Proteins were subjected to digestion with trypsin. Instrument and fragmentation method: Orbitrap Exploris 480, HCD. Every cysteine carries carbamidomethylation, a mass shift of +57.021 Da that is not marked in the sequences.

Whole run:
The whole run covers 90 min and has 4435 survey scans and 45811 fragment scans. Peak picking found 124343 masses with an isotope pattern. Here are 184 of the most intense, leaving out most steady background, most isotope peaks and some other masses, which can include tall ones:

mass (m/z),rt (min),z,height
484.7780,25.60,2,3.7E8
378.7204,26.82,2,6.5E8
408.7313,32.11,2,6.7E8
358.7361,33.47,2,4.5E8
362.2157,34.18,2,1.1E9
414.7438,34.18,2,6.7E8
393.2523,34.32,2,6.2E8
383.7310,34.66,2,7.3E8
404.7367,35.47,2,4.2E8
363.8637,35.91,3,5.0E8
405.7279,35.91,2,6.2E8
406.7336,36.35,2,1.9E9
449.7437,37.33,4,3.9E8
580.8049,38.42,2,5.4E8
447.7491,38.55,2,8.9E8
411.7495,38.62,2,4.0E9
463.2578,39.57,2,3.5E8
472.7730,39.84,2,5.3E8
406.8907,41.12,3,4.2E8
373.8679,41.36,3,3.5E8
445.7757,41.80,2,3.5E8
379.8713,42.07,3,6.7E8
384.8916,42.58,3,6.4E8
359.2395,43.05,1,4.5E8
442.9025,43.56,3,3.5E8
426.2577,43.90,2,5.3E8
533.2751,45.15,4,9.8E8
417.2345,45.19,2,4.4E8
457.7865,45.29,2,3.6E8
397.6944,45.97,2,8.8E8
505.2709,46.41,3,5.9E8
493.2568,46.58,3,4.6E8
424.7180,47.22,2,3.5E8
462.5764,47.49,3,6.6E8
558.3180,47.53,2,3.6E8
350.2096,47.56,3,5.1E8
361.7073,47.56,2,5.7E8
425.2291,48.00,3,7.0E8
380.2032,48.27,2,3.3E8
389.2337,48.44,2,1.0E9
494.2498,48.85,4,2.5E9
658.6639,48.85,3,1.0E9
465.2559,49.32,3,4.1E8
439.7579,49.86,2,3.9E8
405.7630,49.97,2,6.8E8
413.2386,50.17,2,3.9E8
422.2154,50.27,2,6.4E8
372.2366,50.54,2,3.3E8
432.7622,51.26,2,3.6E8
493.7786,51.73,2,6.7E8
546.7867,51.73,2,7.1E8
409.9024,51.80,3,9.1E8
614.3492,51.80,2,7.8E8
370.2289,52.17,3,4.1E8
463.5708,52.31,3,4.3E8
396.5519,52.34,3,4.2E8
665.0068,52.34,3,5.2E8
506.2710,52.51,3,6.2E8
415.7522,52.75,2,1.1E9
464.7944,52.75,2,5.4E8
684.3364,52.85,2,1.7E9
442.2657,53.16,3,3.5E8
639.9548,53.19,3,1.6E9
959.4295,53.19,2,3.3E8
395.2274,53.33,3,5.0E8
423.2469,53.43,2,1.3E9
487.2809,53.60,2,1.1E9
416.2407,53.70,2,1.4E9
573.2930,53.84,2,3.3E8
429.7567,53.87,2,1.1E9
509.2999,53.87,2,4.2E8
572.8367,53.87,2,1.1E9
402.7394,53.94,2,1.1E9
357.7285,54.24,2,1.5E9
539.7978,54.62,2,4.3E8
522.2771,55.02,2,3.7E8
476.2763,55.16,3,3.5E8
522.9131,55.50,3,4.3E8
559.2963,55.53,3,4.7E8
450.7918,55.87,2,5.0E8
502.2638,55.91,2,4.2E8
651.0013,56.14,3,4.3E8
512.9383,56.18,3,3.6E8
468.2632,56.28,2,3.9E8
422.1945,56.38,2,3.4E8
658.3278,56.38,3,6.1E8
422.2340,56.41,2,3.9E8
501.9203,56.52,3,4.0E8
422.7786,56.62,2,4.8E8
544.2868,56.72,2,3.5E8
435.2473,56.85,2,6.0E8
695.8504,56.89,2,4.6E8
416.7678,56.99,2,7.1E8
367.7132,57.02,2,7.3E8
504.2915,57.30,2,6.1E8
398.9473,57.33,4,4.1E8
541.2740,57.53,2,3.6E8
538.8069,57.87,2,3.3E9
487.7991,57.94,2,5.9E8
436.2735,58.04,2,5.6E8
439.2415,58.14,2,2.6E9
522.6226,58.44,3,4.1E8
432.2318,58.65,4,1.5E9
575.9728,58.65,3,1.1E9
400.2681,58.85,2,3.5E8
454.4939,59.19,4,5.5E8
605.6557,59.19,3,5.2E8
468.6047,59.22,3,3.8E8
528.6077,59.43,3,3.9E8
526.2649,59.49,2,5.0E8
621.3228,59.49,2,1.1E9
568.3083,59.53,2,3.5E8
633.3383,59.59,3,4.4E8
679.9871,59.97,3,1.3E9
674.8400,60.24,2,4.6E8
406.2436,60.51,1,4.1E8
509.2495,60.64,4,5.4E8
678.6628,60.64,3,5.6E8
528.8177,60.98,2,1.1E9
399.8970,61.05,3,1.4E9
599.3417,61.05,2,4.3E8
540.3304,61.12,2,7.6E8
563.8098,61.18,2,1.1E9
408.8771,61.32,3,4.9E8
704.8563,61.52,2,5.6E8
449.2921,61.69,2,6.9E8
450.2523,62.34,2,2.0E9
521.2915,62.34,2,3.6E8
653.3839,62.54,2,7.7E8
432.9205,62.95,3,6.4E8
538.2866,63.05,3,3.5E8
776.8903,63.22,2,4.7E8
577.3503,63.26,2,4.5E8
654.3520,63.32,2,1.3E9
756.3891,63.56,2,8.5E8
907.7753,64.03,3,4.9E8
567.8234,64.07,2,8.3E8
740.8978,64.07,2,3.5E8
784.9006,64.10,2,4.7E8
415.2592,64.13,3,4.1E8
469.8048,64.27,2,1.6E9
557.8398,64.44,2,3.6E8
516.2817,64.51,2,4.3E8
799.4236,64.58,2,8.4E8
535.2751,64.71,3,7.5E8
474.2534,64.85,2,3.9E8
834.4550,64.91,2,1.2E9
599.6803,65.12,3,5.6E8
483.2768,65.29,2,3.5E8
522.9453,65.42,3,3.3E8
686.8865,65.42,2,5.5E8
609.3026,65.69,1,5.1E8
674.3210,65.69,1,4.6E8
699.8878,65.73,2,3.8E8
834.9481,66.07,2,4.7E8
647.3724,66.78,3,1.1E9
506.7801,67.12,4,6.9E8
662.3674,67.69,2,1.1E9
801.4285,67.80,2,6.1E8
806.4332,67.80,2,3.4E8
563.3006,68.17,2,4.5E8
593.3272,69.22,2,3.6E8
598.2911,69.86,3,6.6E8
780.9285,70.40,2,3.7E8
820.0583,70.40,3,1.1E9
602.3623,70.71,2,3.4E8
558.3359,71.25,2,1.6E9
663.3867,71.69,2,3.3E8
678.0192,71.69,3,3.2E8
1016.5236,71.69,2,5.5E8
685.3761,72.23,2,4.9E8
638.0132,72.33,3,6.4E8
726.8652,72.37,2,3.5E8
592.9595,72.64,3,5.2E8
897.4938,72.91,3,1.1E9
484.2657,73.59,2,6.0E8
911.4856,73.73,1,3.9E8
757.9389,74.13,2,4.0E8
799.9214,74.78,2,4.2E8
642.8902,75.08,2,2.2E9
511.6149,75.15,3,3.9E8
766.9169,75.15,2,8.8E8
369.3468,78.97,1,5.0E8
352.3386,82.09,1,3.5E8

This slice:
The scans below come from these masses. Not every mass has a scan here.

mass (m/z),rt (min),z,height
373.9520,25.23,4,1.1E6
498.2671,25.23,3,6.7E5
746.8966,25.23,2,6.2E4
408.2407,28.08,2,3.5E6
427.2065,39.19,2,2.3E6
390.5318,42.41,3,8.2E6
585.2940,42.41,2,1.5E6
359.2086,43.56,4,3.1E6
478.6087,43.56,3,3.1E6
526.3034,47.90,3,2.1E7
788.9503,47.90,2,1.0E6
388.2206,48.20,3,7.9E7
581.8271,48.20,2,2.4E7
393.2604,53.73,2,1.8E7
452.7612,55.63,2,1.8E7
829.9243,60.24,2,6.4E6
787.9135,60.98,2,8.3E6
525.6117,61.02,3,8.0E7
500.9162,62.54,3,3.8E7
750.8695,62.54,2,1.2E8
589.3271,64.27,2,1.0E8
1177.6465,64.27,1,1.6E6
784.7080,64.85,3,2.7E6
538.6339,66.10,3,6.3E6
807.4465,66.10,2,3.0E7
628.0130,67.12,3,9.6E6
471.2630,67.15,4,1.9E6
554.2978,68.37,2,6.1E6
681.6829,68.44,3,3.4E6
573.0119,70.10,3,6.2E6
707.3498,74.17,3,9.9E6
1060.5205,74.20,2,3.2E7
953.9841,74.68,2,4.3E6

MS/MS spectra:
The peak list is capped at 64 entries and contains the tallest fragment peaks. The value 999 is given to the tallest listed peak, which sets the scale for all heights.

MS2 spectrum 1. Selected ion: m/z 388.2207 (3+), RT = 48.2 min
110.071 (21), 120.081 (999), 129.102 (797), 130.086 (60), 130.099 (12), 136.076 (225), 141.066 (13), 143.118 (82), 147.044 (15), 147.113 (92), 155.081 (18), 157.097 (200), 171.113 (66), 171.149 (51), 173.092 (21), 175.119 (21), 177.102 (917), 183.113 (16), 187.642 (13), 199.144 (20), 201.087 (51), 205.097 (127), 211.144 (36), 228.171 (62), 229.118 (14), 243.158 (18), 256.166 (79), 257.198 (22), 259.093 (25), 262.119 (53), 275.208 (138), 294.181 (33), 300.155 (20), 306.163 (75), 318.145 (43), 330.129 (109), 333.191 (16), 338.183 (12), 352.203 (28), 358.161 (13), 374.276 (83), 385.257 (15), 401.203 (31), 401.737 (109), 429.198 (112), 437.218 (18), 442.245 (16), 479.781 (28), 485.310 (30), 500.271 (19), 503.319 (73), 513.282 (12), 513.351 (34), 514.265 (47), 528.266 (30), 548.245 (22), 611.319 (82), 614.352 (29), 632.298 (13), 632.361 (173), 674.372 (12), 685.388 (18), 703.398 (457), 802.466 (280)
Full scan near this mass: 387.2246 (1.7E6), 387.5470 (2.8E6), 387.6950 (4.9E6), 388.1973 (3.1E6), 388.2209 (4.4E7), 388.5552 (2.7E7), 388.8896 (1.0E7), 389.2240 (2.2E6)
Fragment annotation:
147.113 y1
275.208 y2
374.276 y3
187.642 y3^2
503.319 y4
632.361 y5
703.398 y6
352.203 y6^2
802.466 y7
401.737 y7^2
479.781 y9^2
205.097 b2
262.119 b3
129.102 y1-H2O
130.086 y1-NH3
257.198 y2-H2O
485.310 y4-H2O
243.158 y4-H2O^2
614.352 y5-H2O
685.388 y6-H2O
442.245 b5-H2O
513.282 b6-H2O
177.102 a2
143.118 internal VA-CO
157.097 internal GV
171.113 internal VA
171.149 internal VV-CO
173.092 internal AE-CO
199.144 internal VV
201.087 internal AE
228.171 internal VK
229.118 internal EV
256.166 internal GVV
259.093 internal EE
300.155 internal VAE
330.129 internal AEE
358.161 internal EEV
429.198 internal VAEE
120.081 imm. F
Interpretation: GFGVVAEEVKK (confidence 0.99)

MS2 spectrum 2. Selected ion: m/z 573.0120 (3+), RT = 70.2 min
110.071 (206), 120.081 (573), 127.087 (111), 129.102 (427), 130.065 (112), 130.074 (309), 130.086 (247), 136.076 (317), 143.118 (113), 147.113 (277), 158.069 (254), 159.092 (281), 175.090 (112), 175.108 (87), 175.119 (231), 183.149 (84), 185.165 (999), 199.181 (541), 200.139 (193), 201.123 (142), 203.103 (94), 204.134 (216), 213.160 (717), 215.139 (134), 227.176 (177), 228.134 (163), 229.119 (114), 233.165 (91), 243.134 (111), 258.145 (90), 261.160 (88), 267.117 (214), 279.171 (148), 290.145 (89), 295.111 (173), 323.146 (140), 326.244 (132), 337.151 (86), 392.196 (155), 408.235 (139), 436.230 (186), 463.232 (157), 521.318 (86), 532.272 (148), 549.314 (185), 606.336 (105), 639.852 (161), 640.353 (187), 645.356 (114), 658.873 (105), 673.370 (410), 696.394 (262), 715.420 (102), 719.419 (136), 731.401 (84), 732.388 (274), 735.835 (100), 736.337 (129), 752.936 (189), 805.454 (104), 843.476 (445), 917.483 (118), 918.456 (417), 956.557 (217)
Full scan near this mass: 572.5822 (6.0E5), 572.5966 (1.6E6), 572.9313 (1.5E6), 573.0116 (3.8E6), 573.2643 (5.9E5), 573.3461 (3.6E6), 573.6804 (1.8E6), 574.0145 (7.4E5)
Fragment annotation:
147.113 y1
204.134 y2
392.196 y4
463.232 y5
673.370 y7
843.476 y9
956.557 y10
639.852 y14^2
696.394 y15^2
752.936 y16^2
213.160 b2
326.244 b3
129.102 y1-H2O
130.086 y1-NH3
185.165 a2
323.146 internal GAGH
110.071 imm. H
640.353 y14^2+i
Interpretation: LVILGAGHIGLPLAGMGK (confidence 0.99)

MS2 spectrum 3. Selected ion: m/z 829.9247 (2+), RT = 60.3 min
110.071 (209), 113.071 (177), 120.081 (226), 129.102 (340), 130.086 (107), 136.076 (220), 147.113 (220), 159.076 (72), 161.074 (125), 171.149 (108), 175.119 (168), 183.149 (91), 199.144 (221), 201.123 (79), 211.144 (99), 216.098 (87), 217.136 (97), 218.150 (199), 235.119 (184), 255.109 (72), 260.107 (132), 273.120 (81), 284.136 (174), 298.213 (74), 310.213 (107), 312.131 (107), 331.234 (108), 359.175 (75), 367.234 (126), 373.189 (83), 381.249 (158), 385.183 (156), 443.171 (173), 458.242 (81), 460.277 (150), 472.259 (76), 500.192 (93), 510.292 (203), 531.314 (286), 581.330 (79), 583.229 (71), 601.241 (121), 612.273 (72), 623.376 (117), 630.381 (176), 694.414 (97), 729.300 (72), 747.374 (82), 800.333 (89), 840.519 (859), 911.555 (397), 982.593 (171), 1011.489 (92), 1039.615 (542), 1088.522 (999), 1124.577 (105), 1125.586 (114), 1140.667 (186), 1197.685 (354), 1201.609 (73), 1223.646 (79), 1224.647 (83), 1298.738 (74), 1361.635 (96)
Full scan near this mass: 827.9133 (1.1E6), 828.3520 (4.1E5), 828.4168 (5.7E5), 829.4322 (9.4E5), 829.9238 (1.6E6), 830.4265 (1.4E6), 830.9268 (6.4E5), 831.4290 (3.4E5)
Fragment annotation:
175.119 y1
1088.522 y10
1201.609 y11
1361.635 y12
199.144 b2
298.213 b3
458.242 b4
171.149 a2
Interpretation: VVVCIPSGVTDVEER (confidence 0.90)

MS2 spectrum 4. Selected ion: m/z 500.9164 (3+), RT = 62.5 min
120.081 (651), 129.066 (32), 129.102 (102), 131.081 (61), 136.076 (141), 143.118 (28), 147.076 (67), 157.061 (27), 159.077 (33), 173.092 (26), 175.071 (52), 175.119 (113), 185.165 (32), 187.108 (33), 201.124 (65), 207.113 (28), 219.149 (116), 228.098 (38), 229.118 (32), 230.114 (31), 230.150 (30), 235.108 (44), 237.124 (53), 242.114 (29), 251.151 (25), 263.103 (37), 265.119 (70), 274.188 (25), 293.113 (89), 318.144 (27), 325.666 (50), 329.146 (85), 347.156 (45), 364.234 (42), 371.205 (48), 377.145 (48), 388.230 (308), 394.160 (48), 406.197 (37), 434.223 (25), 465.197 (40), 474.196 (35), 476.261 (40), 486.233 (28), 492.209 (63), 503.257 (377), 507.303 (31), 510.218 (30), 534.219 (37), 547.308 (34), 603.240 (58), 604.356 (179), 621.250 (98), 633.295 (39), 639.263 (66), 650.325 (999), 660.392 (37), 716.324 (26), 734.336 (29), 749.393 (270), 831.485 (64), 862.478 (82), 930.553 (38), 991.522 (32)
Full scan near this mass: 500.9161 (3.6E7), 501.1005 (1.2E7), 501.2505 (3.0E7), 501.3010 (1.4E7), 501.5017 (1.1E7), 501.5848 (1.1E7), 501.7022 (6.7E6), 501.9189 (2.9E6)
Fragment annotation:
175.119 y1
274.188 y2
388.230 y3
503.257 y4
650.325 y5
325.666 y5^2
749.393 y6
862.478 y7
991.522 y8
175.071 b2
347.156 b4
510.218 b5
639.263 b6
371.205 y3-NH3
486.233 y4-NH3
633.295 y5-NH3
157.061 b2-H2O
228.098 b3-H2O
329.146 b4-H2O
492.209 b5-H2O
621.250 b6-H2O
734.336 b7-H2O
147.076 a2
131.081 internal SA-CO
159.077 internal SA
173.092 internal AT
235.108 internal FD-CO
237.124 internal TY-CO
263.103 internal FD
265.119 internal TY
293.113 internal YE
377.145 internal FDN
394.160 internal TYE
406.197 internal YEL
465.197 internal ATYE
120.081 imm. F
136.076 imm. Y
Interpretation: SSATYELVFDNVR (confidence 0.99)

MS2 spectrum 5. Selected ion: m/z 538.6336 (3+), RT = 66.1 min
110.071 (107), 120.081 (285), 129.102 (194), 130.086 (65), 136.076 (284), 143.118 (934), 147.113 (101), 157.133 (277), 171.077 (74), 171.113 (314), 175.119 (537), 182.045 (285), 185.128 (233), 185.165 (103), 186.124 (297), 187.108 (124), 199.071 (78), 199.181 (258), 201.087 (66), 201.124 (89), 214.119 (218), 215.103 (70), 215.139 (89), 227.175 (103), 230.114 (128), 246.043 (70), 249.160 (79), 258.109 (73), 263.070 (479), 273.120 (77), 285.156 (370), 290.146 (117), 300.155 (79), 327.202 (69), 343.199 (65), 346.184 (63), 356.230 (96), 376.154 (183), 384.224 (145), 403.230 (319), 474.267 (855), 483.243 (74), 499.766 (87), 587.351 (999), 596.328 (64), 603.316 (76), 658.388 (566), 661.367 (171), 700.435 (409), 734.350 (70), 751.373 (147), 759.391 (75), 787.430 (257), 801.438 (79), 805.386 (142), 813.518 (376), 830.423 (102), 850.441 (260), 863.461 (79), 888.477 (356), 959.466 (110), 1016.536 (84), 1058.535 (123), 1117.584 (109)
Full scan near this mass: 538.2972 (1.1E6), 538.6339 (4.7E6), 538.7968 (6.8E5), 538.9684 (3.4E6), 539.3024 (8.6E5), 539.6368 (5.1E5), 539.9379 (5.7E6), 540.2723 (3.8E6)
Fragment annotation:
175.119 y1
290.146 y2
403.230 y3
474.267 y4
587.351 y5
658.388 y6
787.430 y7
888.477 y8
1016.536 y9
1117.584 y10
171.113 b2
285.156 b3
384.224 b4
273.120 y2-NH3
499.766 y9-H2O^2
143.118 a2
356.230 a4
157.133 internal AL-CO
185.128 internal AL
186.124 internal NV-CO
201.087 internal EA
214.119 internal NV
215.139 internal LT
230.114 internal TQ
300.155 internal AID
327.202 internal INV
343.199 internal LTQ
Interpretation: GINVLTQTEALAIDR (confidence 0.99)

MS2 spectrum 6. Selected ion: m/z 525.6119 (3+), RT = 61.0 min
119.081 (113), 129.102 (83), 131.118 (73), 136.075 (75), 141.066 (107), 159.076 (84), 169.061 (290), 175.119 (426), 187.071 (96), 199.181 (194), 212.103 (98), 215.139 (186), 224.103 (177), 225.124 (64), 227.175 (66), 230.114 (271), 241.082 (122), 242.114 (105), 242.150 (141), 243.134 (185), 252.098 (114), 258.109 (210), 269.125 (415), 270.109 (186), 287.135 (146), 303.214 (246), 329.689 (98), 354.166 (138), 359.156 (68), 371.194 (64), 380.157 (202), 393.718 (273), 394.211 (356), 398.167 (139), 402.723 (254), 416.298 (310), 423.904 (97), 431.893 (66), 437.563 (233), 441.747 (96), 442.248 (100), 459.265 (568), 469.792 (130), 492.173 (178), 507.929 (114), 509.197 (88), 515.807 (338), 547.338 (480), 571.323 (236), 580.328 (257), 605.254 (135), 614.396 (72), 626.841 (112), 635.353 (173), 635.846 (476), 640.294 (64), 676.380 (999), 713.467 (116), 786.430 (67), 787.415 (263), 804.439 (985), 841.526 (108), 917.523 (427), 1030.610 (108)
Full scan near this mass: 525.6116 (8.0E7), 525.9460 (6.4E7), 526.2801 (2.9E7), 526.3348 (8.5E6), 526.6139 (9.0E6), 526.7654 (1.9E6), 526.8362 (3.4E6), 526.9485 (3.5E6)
Fragment annotation:
175.119 y1
303.214 y2
416.298 y3
547.338 y4
676.380 y5
804.439 y6
402.723 y6^2
917.523 y7
459.265 y7^2
1030.610 y8
515.807 y8^2
580.328 y9^2
187.071 b2
329.689 y5-H2O^2
786.430 y6-H2O
787.415 y6-NH3
393.718 y6-H2O^2
394.211 y6-NH3^2
571.323 y9-H2O^2
635.353 y10-H2O^2
635.846 y10-NH3^2
169.061 b2-H2O
270.109 b3-H2O
398.167 b4-H2O
640.294 b6-H2O
159.076 a2
199.181 internal LL-CO
212.103 internal TQ-H2O
215.139 internal EL-CO
225.124 internal EL-H2O
227.175 internal LL
230.114 internal TQ
242.150 internal LQ
243.134 internal EL
258.109 internal QE
269.125 internal GTQ-H2O
287.135 internal GTQ
359.156 internal TQE
371.194 internal QEL
Interpretation: EGTQELLQEMIKR (confidence 0.99)

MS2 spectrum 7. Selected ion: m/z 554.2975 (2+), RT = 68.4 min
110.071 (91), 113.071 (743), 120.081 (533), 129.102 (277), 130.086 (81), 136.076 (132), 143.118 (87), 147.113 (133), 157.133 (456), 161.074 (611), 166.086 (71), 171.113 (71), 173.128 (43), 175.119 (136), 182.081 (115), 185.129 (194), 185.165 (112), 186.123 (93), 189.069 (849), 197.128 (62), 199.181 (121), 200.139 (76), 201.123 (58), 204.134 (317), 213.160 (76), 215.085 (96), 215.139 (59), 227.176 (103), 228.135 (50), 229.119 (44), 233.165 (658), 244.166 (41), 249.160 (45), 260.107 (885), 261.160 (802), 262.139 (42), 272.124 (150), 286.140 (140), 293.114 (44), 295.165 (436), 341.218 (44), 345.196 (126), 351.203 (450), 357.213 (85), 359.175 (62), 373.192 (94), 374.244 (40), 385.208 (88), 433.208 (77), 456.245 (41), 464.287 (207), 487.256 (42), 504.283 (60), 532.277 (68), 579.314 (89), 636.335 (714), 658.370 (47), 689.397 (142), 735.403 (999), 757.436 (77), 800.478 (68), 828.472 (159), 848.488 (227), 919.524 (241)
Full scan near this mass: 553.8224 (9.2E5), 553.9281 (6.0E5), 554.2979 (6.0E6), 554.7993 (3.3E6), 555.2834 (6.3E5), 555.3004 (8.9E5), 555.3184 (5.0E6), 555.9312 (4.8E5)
Fragment annotation:
147.113 y1
204.134 y2
351.203 y3
464.287 y4
579.314 y5
636.335 y6
735.403 y7
848.488 y8
919.524 y9
189.069 b2
260.107 b3
373.192 b4
129.102 y1-H2O
130.086 y1-NH3
186.123 y2-H2O
161.074 a2
345.196 a4
157.133 internal AI-CO
185.129 internal AI
185.165 internal IV-CO
201.123 internal DL-CO
213.160 internal IV
229.119 internal DL
233.165 internal LF-CO
261.160 internal LF
272.124 internal VGD
286.140 internal GDL
341.218 internal AIVG
385.208 internal IVGD
433.208 internal GDLF
120.081 imm. F
Interpretation: GMAIVGDLFGK (confidence 0.99)

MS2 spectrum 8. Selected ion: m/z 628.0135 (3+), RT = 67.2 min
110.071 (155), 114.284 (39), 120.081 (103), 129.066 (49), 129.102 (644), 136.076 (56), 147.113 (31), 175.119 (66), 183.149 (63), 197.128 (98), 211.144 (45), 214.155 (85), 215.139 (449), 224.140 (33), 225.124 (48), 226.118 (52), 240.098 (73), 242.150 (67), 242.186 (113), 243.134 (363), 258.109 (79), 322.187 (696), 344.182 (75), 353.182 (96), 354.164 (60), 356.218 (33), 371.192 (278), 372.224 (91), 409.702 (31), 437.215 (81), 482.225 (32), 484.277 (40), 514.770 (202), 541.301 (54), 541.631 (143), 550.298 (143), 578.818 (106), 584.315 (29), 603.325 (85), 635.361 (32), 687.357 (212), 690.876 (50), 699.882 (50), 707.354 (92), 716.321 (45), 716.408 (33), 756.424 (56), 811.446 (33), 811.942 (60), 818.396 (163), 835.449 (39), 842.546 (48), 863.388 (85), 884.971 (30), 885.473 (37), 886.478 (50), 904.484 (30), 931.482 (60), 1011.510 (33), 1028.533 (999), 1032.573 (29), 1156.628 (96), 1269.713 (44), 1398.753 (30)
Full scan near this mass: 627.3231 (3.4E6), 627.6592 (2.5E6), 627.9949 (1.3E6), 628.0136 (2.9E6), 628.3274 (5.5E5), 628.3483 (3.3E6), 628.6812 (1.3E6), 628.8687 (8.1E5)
Fragment annotation:
175.119 y1
322.187 y2
437.215 y3
550.298 y4
687.357 y5
344.182 y5^2
818.396 y6
409.702 y6^2
931.482 y7
1028.533 y8
514.770 y8^2
1156.628 y9
578.818 y9^2
1269.713 y10
635.361 y10^2
1398.753 y11
699.882 y11^2
756.424 y12^2
884.971 y14^2
243.134 b2
371.192 b3
484.277 b4
1011.510 y8-NH3
690.876 y11-H2O^2
811.446 y13-H2O^2
811.942 y13-NH3^2
225.124 b2-H2O
353.182 b3-H2O
354.164 b3-NH3
215.139 a2
183.149 internal PI-CO
211.144 internal PI
214.155 internal QL-CO
240.098 internal EQ-H2O
242.150 internal QL
242.186 internal LK
258.109 internal EQ
356.218 internal LEL
707.354 internal PIMHLD
110.071 imm. H
120.081 imm. F
885.473 y14^2+i
Interpretation: LEQLELKPIMHLDFR (confidence 0.99)

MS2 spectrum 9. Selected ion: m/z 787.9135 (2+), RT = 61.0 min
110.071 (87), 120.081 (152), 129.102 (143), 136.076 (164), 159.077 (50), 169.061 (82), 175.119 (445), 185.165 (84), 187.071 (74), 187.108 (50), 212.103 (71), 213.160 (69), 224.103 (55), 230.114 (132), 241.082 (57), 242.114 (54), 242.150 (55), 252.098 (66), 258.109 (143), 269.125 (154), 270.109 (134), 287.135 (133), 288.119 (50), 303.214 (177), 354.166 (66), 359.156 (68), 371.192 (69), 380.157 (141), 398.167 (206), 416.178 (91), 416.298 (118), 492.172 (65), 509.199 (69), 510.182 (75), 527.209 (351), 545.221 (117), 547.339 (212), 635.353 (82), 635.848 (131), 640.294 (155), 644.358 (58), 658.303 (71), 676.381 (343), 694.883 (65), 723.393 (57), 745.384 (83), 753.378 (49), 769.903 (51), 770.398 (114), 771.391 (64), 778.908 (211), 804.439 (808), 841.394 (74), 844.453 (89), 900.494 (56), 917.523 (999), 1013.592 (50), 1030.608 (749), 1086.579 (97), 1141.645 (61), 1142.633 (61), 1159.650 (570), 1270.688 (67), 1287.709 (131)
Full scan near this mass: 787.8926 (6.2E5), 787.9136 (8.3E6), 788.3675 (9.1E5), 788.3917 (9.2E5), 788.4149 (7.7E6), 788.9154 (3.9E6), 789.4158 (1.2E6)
The same neutral mass as scan 6, in a different charge state and at about the same time. Recurring here: that scan's y1, y2, y3, y4, y5, y6, y7 and y8.
Fragment annotation:
175.119 y1
303.214 y2
416.298 y3
547.339 y4
676.381 y5
804.439 y6
917.523 y7
1030.608 y8
1159.650 y9
1287.709 y10
644.358 y10^2
694.883 y11^2
723.393 y12^2
187.071 b2
288.119 b3
416.178 b4
545.221 b5
658.303 b6
771.391 b7
900.494 y7-NH3
1141.645 y9-H2O
1142.633 y9-NH3
1270.688 y10-NH3
635.353 y10-H2O^2
635.848 y10-NH3^2
169.061 b2-H2O
270.109 b3-H2O
398.167 b4-H2O
527.209 b5-H2O
640.294 b6-H2O
753.378 b7-H2O
159.077 a2
778.908 prec-H2O^2
212.103 internal TQ-H2O
230.114 internal TQ
242.150 internal LQ
258.109 internal QE
269.125 internal GTQ-H2O
287.135 internal GTQ
359.156 internal TQE
371.192 internal QEL
Interpretation: EGTQELLQEMIKR (confidence 0.99)

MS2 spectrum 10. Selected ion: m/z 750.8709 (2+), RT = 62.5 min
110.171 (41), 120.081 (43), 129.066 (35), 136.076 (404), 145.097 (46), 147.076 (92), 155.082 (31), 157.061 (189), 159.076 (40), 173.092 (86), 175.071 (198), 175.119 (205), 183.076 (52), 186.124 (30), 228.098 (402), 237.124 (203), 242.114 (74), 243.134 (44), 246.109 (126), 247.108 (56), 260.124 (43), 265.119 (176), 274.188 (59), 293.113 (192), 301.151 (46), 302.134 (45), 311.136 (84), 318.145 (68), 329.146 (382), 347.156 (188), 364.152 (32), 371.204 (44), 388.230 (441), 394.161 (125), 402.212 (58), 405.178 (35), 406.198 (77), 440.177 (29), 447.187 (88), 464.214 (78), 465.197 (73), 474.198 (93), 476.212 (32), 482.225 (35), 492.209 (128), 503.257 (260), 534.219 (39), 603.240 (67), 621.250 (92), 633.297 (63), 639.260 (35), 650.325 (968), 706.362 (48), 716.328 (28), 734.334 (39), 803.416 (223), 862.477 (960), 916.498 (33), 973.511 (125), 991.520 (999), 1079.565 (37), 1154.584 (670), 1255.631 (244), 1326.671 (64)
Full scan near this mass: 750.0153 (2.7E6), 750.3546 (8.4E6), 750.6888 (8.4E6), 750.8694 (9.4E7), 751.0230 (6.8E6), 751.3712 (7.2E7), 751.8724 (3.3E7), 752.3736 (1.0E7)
The same neutral mass as scan 4, in a different charge state and at about the same time. The peaks in common include scan 4's b6, y1, y2, y3, y4, y5, y7 and y8.
Fragment annotation:
175.119 y1
274.188 y2
388.230 y3
503.257 y4
650.325 y5
862.477 y7
991.520 y8
1154.584 y9
1255.631 y10
1326.671 y11
175.071 b2
246.109 b3
347.156 b4
639.260 b6
371.204 y3-NH3
633.297 y5-NH3
973.511 y8-H2O
157.061 b2-H2O
228.098 b3-H2O
329.146 b4-H2O
492.209 b5-H2O
621.250 b6-H2O
734.334 b7-H2O
147.076 a2
145.097 internal AT-CO
155.082 internal AT-H2O
173.092 internal AT
237.124 internal TY-CO
242.114 internal SAT-H2O
243.134 internal EL
247.108 internal TY-H2O
260.124 internal SAT
265.119 internal TY
293.113 internal YE
394.161 internal TYE
406.198 internal YEL
465.197 internal ATYE
476.212 internal VFDN
120.081 imm. F
136.076 imm. Y
Interpretation: SSATYELVFDNVR (confidence 0.99)
Probably mixed in: TGYTGEDGFEIYLPPEHAPR, 3+, precursor 750.36. Ions: b2 159.076, y6 706.362, y7 803.416, y8 916.498, y9 1079.565

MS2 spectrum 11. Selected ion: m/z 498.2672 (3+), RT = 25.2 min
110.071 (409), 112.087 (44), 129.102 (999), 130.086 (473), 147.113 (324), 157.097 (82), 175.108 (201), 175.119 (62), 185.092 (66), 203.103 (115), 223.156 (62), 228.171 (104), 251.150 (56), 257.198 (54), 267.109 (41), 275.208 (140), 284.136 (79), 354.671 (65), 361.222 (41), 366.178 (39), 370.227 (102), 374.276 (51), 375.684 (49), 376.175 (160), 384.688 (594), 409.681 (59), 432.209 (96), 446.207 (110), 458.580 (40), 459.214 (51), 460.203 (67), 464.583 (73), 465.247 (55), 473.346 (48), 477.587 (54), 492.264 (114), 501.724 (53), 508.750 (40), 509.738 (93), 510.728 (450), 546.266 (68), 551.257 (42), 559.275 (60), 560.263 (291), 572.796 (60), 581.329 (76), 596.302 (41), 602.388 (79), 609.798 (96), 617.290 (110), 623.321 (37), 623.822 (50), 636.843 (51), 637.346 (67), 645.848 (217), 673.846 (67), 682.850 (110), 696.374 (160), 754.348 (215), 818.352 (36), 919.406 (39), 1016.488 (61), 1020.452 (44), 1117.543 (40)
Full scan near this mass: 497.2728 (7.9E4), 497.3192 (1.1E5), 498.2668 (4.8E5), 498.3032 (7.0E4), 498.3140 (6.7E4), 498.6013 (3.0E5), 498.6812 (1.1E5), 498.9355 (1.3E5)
Fragment annotation:
147.113 y1
275.208 y2
374.276 y3
473.346 y4
602.388 y5
370.227 y6^2
581.329 y9^2
645.848 y10^2
696.374 y11^2
464.583 y11^3
203.103 b2
617.290 b5
754.348 b6
446.207 b7^2
1020.452 b8
510.728 b8^2
560.263 b9^2
609.798 b10^2
673.846 b11^2
129.102 y1-H2O
130.086 y1-NH3
257.198 y2-H2O
361.222 y6-H2O^2
636.843 y10-H2O^2
185.092 b2-H2O
501.724 b8-H2O^2
551.257 b9-H2O^2
175.108 a2
492.264 prec-H2O^3
228.171 internal VK
267.109 internal HE
366.178 internal HEV
465.247 internal HEVV
110.071 imm. H
112.087 imm. R-NH3
637.346 y10-H2O^2+i
Interpretation: TTEERHHEVVKK (confidence 0.99)

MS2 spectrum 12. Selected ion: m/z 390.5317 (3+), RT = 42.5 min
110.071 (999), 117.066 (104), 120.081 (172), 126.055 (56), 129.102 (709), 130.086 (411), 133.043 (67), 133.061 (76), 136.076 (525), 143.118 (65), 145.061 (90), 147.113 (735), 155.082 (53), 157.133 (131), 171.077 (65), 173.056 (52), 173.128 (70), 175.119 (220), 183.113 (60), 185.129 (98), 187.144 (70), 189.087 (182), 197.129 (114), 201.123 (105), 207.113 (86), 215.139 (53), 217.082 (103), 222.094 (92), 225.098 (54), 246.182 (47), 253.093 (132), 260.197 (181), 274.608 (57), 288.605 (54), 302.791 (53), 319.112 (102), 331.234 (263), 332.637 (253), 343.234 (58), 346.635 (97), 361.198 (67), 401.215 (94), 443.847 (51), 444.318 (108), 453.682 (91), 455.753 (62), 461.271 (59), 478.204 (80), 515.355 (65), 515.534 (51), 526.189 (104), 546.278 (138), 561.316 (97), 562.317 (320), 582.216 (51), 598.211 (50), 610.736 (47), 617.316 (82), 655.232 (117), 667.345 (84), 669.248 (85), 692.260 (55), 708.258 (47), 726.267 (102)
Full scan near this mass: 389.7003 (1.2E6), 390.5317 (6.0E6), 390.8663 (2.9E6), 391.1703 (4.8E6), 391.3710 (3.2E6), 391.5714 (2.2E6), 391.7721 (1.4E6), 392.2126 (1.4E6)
Fragment annotation:
147.113 y1
260.197 y2
331.234 y3
444.318 y4
515.355 y5
455.753 y8^2
145.061 b2
526.189 b5
655.232 b6
726.267 b7
129.102 y1-H2O
130.086 y1-NH3
319.112 b6-H2O^2
708.258 b7-H2O
117.066 a2
110.071 imm. H
Interpretation: GSDHEEALALK (confidence 0.99)

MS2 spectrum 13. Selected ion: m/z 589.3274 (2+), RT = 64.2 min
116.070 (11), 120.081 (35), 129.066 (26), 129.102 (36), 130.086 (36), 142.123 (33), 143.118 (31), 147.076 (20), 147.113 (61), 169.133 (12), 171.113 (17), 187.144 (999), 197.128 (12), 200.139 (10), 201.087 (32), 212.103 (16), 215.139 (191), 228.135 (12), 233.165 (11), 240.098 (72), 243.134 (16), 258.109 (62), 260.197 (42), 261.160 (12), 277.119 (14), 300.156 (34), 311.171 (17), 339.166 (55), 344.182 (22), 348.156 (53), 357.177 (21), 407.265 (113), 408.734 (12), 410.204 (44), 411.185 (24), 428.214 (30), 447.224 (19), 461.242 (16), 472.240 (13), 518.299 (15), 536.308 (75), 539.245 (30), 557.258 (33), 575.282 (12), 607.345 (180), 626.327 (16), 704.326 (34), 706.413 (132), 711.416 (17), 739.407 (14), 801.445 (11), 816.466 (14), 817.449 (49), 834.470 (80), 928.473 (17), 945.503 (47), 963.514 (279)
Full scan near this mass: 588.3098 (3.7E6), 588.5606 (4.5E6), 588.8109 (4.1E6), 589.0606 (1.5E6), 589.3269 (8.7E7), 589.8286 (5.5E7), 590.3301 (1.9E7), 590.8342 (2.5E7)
Fragment annotation:
147.113 y1
260.197 y2
407.265 y3
536.308 y4
607.345 y5
706.413 y6
834.470 y7
963.514 y8
215.139 b2
344.182 b3
472.240 b4
129.102 y1-H2O
130.086 y1-NH3
518.299 y4-H2O
816.466 y7-H2O
817.449 y7-NH3
408.734 y7-H2O^2
945.503 y8-H2O
197.128 b2-H2O
187.144 a2
143.118 internal VA-CO
171.113 internal VA
200.139 internal QV-CO
201.087 internal AE
228.135 internal QV
233.165 internal FL-CO
240.098 internal EQ-H2O
243.134 internal IE
258.109 internal EQ
261.160 internal FL
277.119 internal EF
300.156 internal VAE
339.166 internal EQV-H2O
348.156 internal AEF
357.177 internal EQV
428.214 internal EQVA
447.224 internal VAEF
461.242 internal AEFL
120.081 imm. F
Interpretation: TIEQVAEFLK (confidence 0.99)

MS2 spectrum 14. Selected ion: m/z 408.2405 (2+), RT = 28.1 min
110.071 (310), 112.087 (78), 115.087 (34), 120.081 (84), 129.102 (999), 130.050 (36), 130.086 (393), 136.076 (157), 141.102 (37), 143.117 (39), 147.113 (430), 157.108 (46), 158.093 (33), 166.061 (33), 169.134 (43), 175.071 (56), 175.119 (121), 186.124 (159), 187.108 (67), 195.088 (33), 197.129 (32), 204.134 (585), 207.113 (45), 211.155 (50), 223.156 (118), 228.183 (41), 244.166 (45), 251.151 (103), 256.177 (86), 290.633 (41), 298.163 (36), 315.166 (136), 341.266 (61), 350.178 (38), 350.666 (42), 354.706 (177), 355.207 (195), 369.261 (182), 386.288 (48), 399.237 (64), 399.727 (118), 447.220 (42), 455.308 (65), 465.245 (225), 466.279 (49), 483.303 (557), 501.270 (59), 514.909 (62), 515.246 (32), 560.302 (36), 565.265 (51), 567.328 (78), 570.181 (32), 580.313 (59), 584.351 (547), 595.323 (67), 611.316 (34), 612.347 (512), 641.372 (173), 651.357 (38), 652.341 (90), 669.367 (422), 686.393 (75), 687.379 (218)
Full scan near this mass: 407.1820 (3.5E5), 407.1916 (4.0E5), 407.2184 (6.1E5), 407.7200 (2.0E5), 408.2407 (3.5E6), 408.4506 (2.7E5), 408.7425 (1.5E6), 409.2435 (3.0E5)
Fragment annotation:
147.113 y1
204.134 y2
447.220 y4
560.302 y5
256.177 b2
369.261 b3
483.303 b4
612.347 b5
669.367 b6
129.102 y1-H2O
130.086 y1-NH3
186.124 y2-H2O
187.108 y2-NH3
315.166 y3-H2O
466.279 b4-NH3
595.323 b5-NH3
298.163 b5-NH3^2
651.357 b6-H2O
652.341 b6-NH3
228.183 a2
341.266 a3
455.308 a4
584.351 a5
641.372 a6
399.237 prec-H2O^2
399.727 prec-NH3^2
112.087 imm. R-NH3
Interpretation: RVLNEGK (confidence 0.99)

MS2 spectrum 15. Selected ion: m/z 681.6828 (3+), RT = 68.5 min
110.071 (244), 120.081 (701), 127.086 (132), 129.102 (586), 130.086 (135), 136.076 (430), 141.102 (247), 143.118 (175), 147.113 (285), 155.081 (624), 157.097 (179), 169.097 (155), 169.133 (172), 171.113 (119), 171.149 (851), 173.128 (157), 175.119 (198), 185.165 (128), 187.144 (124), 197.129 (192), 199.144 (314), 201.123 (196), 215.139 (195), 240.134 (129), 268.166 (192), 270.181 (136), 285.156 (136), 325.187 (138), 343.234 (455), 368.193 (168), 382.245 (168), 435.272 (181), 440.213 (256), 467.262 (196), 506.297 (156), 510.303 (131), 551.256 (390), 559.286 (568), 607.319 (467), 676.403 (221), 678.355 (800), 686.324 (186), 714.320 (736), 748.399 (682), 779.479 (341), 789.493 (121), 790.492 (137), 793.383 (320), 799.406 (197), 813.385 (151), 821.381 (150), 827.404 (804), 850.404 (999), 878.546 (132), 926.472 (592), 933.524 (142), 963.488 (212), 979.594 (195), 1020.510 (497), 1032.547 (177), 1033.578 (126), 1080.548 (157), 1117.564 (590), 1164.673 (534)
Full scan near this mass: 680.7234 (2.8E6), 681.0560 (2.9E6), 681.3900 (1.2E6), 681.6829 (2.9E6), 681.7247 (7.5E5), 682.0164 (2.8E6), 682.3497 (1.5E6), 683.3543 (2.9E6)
Fragment annotation:
435.272 y3
607.319 y5
678.355 y6
793.383 y7
850.404 y8
963.488 y9
1020.510 y10
1117.564 y11
559.286 y11^2
551.256 b5
714.320 b6
827.404 b7
926.472 b8
1080.548 b10
686.324 a6
799.406 a7
127.086 internal PG-CO
143.118 internal GL-CO
155.081 internal PG
169.133 internal VP-CO
171.113 internal GL
197.129 internal VP
268.166 internal PGL
325.187 internal PGLG
440.213 internal PGLGD
110.071 imm. H
120.081 imm. F
136.076 imm. Y
Interpretation: LNDHAYIVPGLGDAGDRLF (confidence 0.99)

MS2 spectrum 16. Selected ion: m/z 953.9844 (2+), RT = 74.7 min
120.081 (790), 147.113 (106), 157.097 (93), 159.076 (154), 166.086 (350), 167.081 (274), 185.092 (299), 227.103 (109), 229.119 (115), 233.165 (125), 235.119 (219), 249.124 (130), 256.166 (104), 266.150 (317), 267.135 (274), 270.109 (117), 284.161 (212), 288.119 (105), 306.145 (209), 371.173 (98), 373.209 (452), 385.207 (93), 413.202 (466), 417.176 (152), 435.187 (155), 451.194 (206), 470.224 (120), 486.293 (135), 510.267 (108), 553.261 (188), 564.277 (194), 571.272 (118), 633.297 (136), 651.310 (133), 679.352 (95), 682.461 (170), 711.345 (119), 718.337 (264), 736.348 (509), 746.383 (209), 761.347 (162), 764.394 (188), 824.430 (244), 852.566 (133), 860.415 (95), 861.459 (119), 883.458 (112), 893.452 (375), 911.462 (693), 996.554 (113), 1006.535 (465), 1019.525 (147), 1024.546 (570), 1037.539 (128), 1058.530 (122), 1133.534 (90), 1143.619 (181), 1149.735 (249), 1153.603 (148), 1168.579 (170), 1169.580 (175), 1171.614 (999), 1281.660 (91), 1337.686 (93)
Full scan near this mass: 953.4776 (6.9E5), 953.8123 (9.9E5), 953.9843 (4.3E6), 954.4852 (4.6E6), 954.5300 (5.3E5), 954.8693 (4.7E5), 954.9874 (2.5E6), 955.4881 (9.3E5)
Fragment annotation:
166.086 y1
267.135 y2
736.348 y7
711.345 b6
824.430 b7
911.462 b8
1024.546 b9
1171.614 b10
249.124 y2-H2O
306.145 y3-H2O
435.187 y4-H2O
718.337 y7-H2O
893.452 b8-H2O
1006.535 b9-H2O
1153.603 b10-H2O
1337.686 b12-H2O
233.165 a2
996.554 a9
1143.619 a10
157.097 internal PS-CO
159.076 internal GT
167.081 internal PS-H2O
185.092 internal PS
229.119 internal DL
235.119 internal PH
266.150 internal PSV-H2O
270.109 internal EGT-H2O
284.161 internal PSV
288.119 internal EGT
413.202 internal PSVE
451.194 internal PHTD
470.224 internal PSVEG
564.277 internal PHTDL
571.272 internal PSVEGT
651.310 internal PHTDLS
120.081 imm. F
Interpretation: FLPHTDLSLFPSVEGTF (confidence 0.90)

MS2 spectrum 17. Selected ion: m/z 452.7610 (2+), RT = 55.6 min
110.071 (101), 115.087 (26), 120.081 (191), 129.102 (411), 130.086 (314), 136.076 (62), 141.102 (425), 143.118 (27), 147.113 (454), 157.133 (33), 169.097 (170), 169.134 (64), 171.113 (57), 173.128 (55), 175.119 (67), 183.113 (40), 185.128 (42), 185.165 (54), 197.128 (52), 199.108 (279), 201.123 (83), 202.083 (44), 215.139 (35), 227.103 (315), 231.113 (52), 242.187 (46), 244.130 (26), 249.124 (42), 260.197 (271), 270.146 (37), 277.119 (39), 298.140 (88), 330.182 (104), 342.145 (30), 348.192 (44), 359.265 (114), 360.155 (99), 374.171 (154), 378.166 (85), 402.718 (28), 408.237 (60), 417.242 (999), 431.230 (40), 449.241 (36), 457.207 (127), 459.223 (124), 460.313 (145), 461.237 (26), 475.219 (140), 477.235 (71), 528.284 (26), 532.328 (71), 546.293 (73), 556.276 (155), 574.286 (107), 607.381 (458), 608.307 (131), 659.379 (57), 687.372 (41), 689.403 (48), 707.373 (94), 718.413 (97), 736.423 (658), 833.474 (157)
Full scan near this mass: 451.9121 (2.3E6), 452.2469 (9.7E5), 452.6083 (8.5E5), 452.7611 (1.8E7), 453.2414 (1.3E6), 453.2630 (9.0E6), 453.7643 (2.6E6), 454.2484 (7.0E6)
Fragment annotation:
147.113 y1
260.197 y2
359.265 y3
460.313 y4
607.381 y5
736.423 y6
833.474 y7
417.242 y7^2
169.097 b2
298.140 b3
129.102 y1-H2O
130.086 y1-NH3
242.187 y2-H2O
718.413 y6-H2O
408.237 y7-H2O^2
141.102 a2
270.146 a3
173.128 internal TV-CO
183.113 internal TV-H2O
199.108 internal PE-CO
201.123 internal TV
227.103 internal PE
231.113 internal FT-H2O
249.124 internal FT
277.119 internal EF
330.182 internal FTV-H2O
348.192 internal FTV
360.155 internal EFT-H2O
374.171 internal PEF
378.166 internal EFT
475.219 internal PEFT
477.235 internal EFTV
574.286 internal PEFTV
687.372 internal PEFTVL
120.081 imm. F
Interpretation: APEFTVLK (confidence 0.99)

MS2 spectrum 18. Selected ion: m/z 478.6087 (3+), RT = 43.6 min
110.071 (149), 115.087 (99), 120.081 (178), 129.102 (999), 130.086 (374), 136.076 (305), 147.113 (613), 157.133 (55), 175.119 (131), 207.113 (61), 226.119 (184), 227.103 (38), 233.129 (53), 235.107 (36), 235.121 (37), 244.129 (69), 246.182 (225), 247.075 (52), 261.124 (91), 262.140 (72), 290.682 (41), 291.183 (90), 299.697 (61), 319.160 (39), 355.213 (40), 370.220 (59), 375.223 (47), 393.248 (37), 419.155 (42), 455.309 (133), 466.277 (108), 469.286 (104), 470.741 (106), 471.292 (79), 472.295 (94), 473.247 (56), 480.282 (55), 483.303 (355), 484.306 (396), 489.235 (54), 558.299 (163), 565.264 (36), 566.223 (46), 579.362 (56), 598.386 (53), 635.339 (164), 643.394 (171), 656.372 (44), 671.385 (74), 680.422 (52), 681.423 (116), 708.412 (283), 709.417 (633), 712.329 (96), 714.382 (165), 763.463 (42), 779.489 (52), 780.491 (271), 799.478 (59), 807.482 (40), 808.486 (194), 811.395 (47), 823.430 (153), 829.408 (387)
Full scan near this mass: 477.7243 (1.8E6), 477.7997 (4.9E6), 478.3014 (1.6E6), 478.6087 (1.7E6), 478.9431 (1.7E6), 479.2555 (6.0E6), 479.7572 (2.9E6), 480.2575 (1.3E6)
Fragment annotation:
147.113 y1
262.140 y2
375.223 y3
635.339 y5
558.299 b5
671.385 b6
799.478 b7
129.102 y1-H2O
130.086 y1-NH3
244.129 y2-H2O
489.235 internal PYID
136.076 imm. Y
Interpretation: SRVTNIKPYIDK (confidence 0.99)

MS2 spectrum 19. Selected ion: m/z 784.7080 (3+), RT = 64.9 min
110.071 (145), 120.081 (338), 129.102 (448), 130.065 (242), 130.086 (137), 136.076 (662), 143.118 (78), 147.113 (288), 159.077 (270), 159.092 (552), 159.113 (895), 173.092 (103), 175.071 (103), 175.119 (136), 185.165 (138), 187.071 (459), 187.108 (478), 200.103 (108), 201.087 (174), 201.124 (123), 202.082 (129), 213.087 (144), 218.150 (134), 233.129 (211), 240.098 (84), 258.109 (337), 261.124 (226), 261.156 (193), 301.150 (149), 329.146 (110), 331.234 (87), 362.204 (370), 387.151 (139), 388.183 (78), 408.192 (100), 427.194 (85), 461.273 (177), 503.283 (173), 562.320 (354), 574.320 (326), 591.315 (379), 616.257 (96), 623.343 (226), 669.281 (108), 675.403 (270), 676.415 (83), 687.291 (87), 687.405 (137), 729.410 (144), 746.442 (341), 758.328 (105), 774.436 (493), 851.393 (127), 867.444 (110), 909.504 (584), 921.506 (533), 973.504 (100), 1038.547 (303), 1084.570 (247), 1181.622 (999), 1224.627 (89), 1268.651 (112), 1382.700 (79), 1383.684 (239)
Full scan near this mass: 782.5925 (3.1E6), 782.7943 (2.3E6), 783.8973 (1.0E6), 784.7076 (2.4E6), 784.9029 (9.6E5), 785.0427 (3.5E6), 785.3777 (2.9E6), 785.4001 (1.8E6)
Fragment annotation:
147.113 y1
261.156 y2
362.204 y3
461.273 y4
562.320 y5
675.403 y6
746.442 y7
909.504 y8
1038.547 y9
1224.627 y10
187.071 b2
258.109 b3
387.151 b4
616.257 b6
687.291 b7
758.328 b8
129.102 y1-H2O
130.086 y1-NH3
173.092 y3-NH3^2
729.410 y7-NH3
240.098 b3-H2O
669.281 b7-H2O
159.077 a2
200.103 internal AQ
201.087 internal AE
201.124 internal TV
301.150 internal QTA
329.146 internal AEQ
136.076 imm. Y
159.092 imm. W
Interpretation: DAAEQTAAQAGNWEYALTVTNK (confidence 0.99)

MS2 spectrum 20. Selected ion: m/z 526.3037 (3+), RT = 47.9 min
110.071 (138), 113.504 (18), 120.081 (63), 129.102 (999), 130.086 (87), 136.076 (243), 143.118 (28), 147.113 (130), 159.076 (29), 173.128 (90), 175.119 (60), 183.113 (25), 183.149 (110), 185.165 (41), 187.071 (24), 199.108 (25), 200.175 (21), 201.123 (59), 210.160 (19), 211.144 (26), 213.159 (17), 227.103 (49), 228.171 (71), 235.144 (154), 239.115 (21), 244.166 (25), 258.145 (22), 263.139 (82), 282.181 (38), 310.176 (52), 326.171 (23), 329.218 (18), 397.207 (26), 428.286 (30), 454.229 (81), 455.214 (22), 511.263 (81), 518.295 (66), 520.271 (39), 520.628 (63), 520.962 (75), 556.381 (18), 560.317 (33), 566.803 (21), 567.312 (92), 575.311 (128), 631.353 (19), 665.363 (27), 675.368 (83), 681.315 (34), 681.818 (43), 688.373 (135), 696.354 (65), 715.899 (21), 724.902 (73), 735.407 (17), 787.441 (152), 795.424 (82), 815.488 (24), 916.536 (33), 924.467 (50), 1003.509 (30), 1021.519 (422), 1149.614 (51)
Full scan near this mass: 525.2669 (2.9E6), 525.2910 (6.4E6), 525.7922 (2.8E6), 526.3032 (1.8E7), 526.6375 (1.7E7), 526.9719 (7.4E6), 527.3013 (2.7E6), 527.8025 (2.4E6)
Fragment annotation:
147.113 y1
310.176 y2
397.207 y3
199.108 y3^2
454.229 y4
567.312 y5
696.354 y6
795.424 y7
924.467 y8
1021.519 y9
511.263 y9^2
1149.614 y10
575.311 y10^2
675.368 y12^2
724.902 y13^2
228.171 b2
329.218 b3
428.286 b4
556.381 b5
715.899 b13^2
129.102 y1-H2O
130.086 y1-NH3
1003.509 y9-H2O
210.160 b2-H2O
211.144 b2-NH3
200.175 a2
520.628 prec-NH3^3
173.128 internal VT-CO
183.113 internal VT-H2O
201.123 internal VT
227.103 internal PE
258.145 internal LGS
326.171 internal PEV
455.214 internal PEVE
136.076 imm. Y
520.962 prec-NH3^3+i
Interpretation: KVTVKPEVELGSYK (confidence 0.99)

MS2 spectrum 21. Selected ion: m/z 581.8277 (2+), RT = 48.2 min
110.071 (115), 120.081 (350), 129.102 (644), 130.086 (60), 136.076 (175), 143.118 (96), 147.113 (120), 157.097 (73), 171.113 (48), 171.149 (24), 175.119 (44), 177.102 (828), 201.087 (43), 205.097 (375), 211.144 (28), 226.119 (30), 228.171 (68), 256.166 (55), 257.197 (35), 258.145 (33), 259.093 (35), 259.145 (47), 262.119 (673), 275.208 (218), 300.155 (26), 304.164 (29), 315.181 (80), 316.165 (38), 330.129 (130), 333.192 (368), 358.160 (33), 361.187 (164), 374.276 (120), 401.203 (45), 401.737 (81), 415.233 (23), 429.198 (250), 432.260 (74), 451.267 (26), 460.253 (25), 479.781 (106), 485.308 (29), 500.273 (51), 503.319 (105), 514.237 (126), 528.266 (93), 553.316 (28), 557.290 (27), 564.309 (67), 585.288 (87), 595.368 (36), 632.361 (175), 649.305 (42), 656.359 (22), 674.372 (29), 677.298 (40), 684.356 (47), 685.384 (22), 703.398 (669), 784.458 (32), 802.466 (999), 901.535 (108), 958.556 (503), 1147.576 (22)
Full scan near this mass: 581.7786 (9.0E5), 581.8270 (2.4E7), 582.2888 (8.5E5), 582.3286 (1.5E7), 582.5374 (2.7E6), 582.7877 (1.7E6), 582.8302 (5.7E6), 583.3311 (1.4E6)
The same neutral mass as scan 1, at another charge and at about the same time. The peaks in common include scan 1's y2, y3, y4, y5, y6, y7, y7^2 and y9^2.
Fragment annotation:
147.113 y1
275.208 y2
374.276 y3
503.319 y4
632.361 y5
703.398 y6
802.466 y7
401.737 y7^2
901.535 y8
451.267 y8^2
958.556 y9
479.781 y9^2
553.316 y10^2
205.097 b2
262.119 b3
361.187 b4
460.253 b5
129.102 y1-H2O
130.086 y1-NH3
257.197 y2-H2O
485.308 y4-H2O
685.384 y6-H2O
784.458 y7-H2O
177.102 a2
333.192 a4
432.260 a5
143.118 internal VA-CO
157.097 internal GV
171.113 internal VA
201.087 internal AE
228.171 internal VK
256.166 internal GVV
259.093 internal EE
300.155 internal VAE
304.164 internal FGV
330.129 internal AEE
358.160 internal EEV
429.198 internal VAEE
120.081 imm. F
Interpretation: GFGVVAEEVKK (confidence 0.99)

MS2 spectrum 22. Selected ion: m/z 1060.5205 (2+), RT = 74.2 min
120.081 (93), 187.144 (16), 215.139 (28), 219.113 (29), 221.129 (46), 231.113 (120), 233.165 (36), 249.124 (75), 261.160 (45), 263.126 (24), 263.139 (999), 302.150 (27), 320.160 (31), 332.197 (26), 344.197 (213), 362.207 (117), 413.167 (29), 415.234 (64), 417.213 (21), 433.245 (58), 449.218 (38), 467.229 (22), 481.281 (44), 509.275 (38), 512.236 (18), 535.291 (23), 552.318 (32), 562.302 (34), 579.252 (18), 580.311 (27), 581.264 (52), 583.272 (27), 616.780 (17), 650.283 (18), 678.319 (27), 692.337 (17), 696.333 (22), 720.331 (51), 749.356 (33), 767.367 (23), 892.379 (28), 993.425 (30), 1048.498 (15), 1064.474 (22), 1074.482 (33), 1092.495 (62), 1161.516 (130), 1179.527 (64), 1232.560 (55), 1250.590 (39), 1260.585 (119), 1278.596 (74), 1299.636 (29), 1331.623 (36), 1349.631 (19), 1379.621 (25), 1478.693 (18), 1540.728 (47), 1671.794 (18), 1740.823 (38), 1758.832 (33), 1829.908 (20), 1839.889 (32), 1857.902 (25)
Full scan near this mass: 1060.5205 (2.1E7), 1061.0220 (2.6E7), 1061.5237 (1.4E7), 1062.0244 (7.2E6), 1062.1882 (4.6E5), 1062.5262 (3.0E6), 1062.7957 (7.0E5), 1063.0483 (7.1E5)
Fragment annotation:
263.139 y2
1540.728 y15
249.124 b2
362.207 b3
509.275 b4
580.311 b5
1299.636 b12
1671.794 b16
1758.832 b17
1857.902 b18
231.113 b2-H2O
344.197 b3-H2O
562.302 b5-H2O
1740.823 b17-H2O
1839.889 b18-H2O
221.129 a2
481.281 a4
552.318 a5
1829.908 a18
187.144 internal TL-CO
215.139 internal TL
219.113 internal FA
233.165 internal LF-CO
261.160 internal LF
332.197 internal LFA
413.167 internal APDE
433.245 internal TLFA
512.236 internal PDEAV
583.272 internal PDEAVA
120.081 imm. F
Interpretation: FTLFAPDEAVAHGDTVSVPF (confidence 0.90)

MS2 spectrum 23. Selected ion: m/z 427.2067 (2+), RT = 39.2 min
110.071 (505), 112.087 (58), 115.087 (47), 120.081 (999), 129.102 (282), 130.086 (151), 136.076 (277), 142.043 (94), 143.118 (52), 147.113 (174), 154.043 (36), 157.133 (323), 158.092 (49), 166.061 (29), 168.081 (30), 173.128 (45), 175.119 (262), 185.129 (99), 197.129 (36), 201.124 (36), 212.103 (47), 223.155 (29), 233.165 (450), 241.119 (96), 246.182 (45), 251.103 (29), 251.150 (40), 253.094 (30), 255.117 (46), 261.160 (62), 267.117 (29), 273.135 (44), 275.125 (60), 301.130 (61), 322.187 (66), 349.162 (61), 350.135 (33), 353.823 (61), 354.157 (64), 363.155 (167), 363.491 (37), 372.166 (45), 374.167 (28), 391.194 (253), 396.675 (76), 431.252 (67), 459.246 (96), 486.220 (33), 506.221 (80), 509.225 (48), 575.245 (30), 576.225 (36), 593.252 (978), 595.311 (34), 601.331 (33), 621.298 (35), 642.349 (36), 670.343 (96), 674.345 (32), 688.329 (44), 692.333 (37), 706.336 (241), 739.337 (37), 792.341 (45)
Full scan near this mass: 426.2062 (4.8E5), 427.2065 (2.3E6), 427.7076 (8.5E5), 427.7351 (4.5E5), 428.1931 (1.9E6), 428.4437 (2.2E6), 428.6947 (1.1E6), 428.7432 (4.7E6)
Fragment annotation:
175.119 y1
391.194 y3
506.221 y4
593.252 y5
706.336 y6
261.160 b2
158.092 y1-NH3
374.167 y3-NH3
575.245 y5-H2O
576.225 y5-NH3
688.329 y6-H2O
233.165 a2
173.128 internal LS-CO
201.124 internal LS
112.087 imm. R-NH3
120.081 imm. F
Interpretation: FLSDSER (confidence 0.98)

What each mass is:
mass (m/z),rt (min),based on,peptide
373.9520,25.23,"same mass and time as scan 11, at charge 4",TTEERHHEVVKK
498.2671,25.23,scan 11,TTEERHHEVVKK
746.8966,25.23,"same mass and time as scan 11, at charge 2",TTEERHHEVVKK
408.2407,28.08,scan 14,RVLNEGK
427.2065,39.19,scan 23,FLSDSER
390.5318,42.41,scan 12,GSDHEEALALK
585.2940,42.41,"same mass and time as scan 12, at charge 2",GSDHEEALALK
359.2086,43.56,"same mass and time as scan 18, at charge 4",SRVTNIKPYIDK
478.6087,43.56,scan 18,SRVTNIKPYIDK
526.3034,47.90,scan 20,KVTVKPEVELGSYK
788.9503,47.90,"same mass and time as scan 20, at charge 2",KVTVKPEVELGSYK
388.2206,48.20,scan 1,GFGVVAEEVKK
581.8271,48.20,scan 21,GFGVVAEEVKK
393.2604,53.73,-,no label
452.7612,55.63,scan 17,APEFTVLK
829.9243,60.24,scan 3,VVVCIPSGVTDVEER
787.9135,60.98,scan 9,EGTQELLQEMIKR
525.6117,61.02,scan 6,EGTQELLQEMIKR
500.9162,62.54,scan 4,SSATYELVFDNVR
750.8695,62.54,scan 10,SSATYELVFDNVR
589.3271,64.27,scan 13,TIEQVAEFLK
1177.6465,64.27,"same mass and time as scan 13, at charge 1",TIEQVAEFLK
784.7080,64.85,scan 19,DAAEQTAAQAGNWEYALTVTNK
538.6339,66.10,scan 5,GINVLTQTEALAIDR
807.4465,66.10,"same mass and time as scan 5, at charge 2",GINVLTQTEALAIDR
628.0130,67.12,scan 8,LEQLELKPIMHLDFR
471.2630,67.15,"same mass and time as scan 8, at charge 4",LEQLELKPIMHLDFR
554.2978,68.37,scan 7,GMAIVGDLFGK
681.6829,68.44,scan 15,LNDHAYIVPGLGDAGDRLF
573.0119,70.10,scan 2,LVILGAGHIGLPLAGMGK
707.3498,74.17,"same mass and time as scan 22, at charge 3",FTLFAPDEAVAHGDTVSVPF
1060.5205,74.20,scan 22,FTLFAPDEAVAHGDTVSVPF
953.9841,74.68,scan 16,FLPHTDLSLFPSVEGTF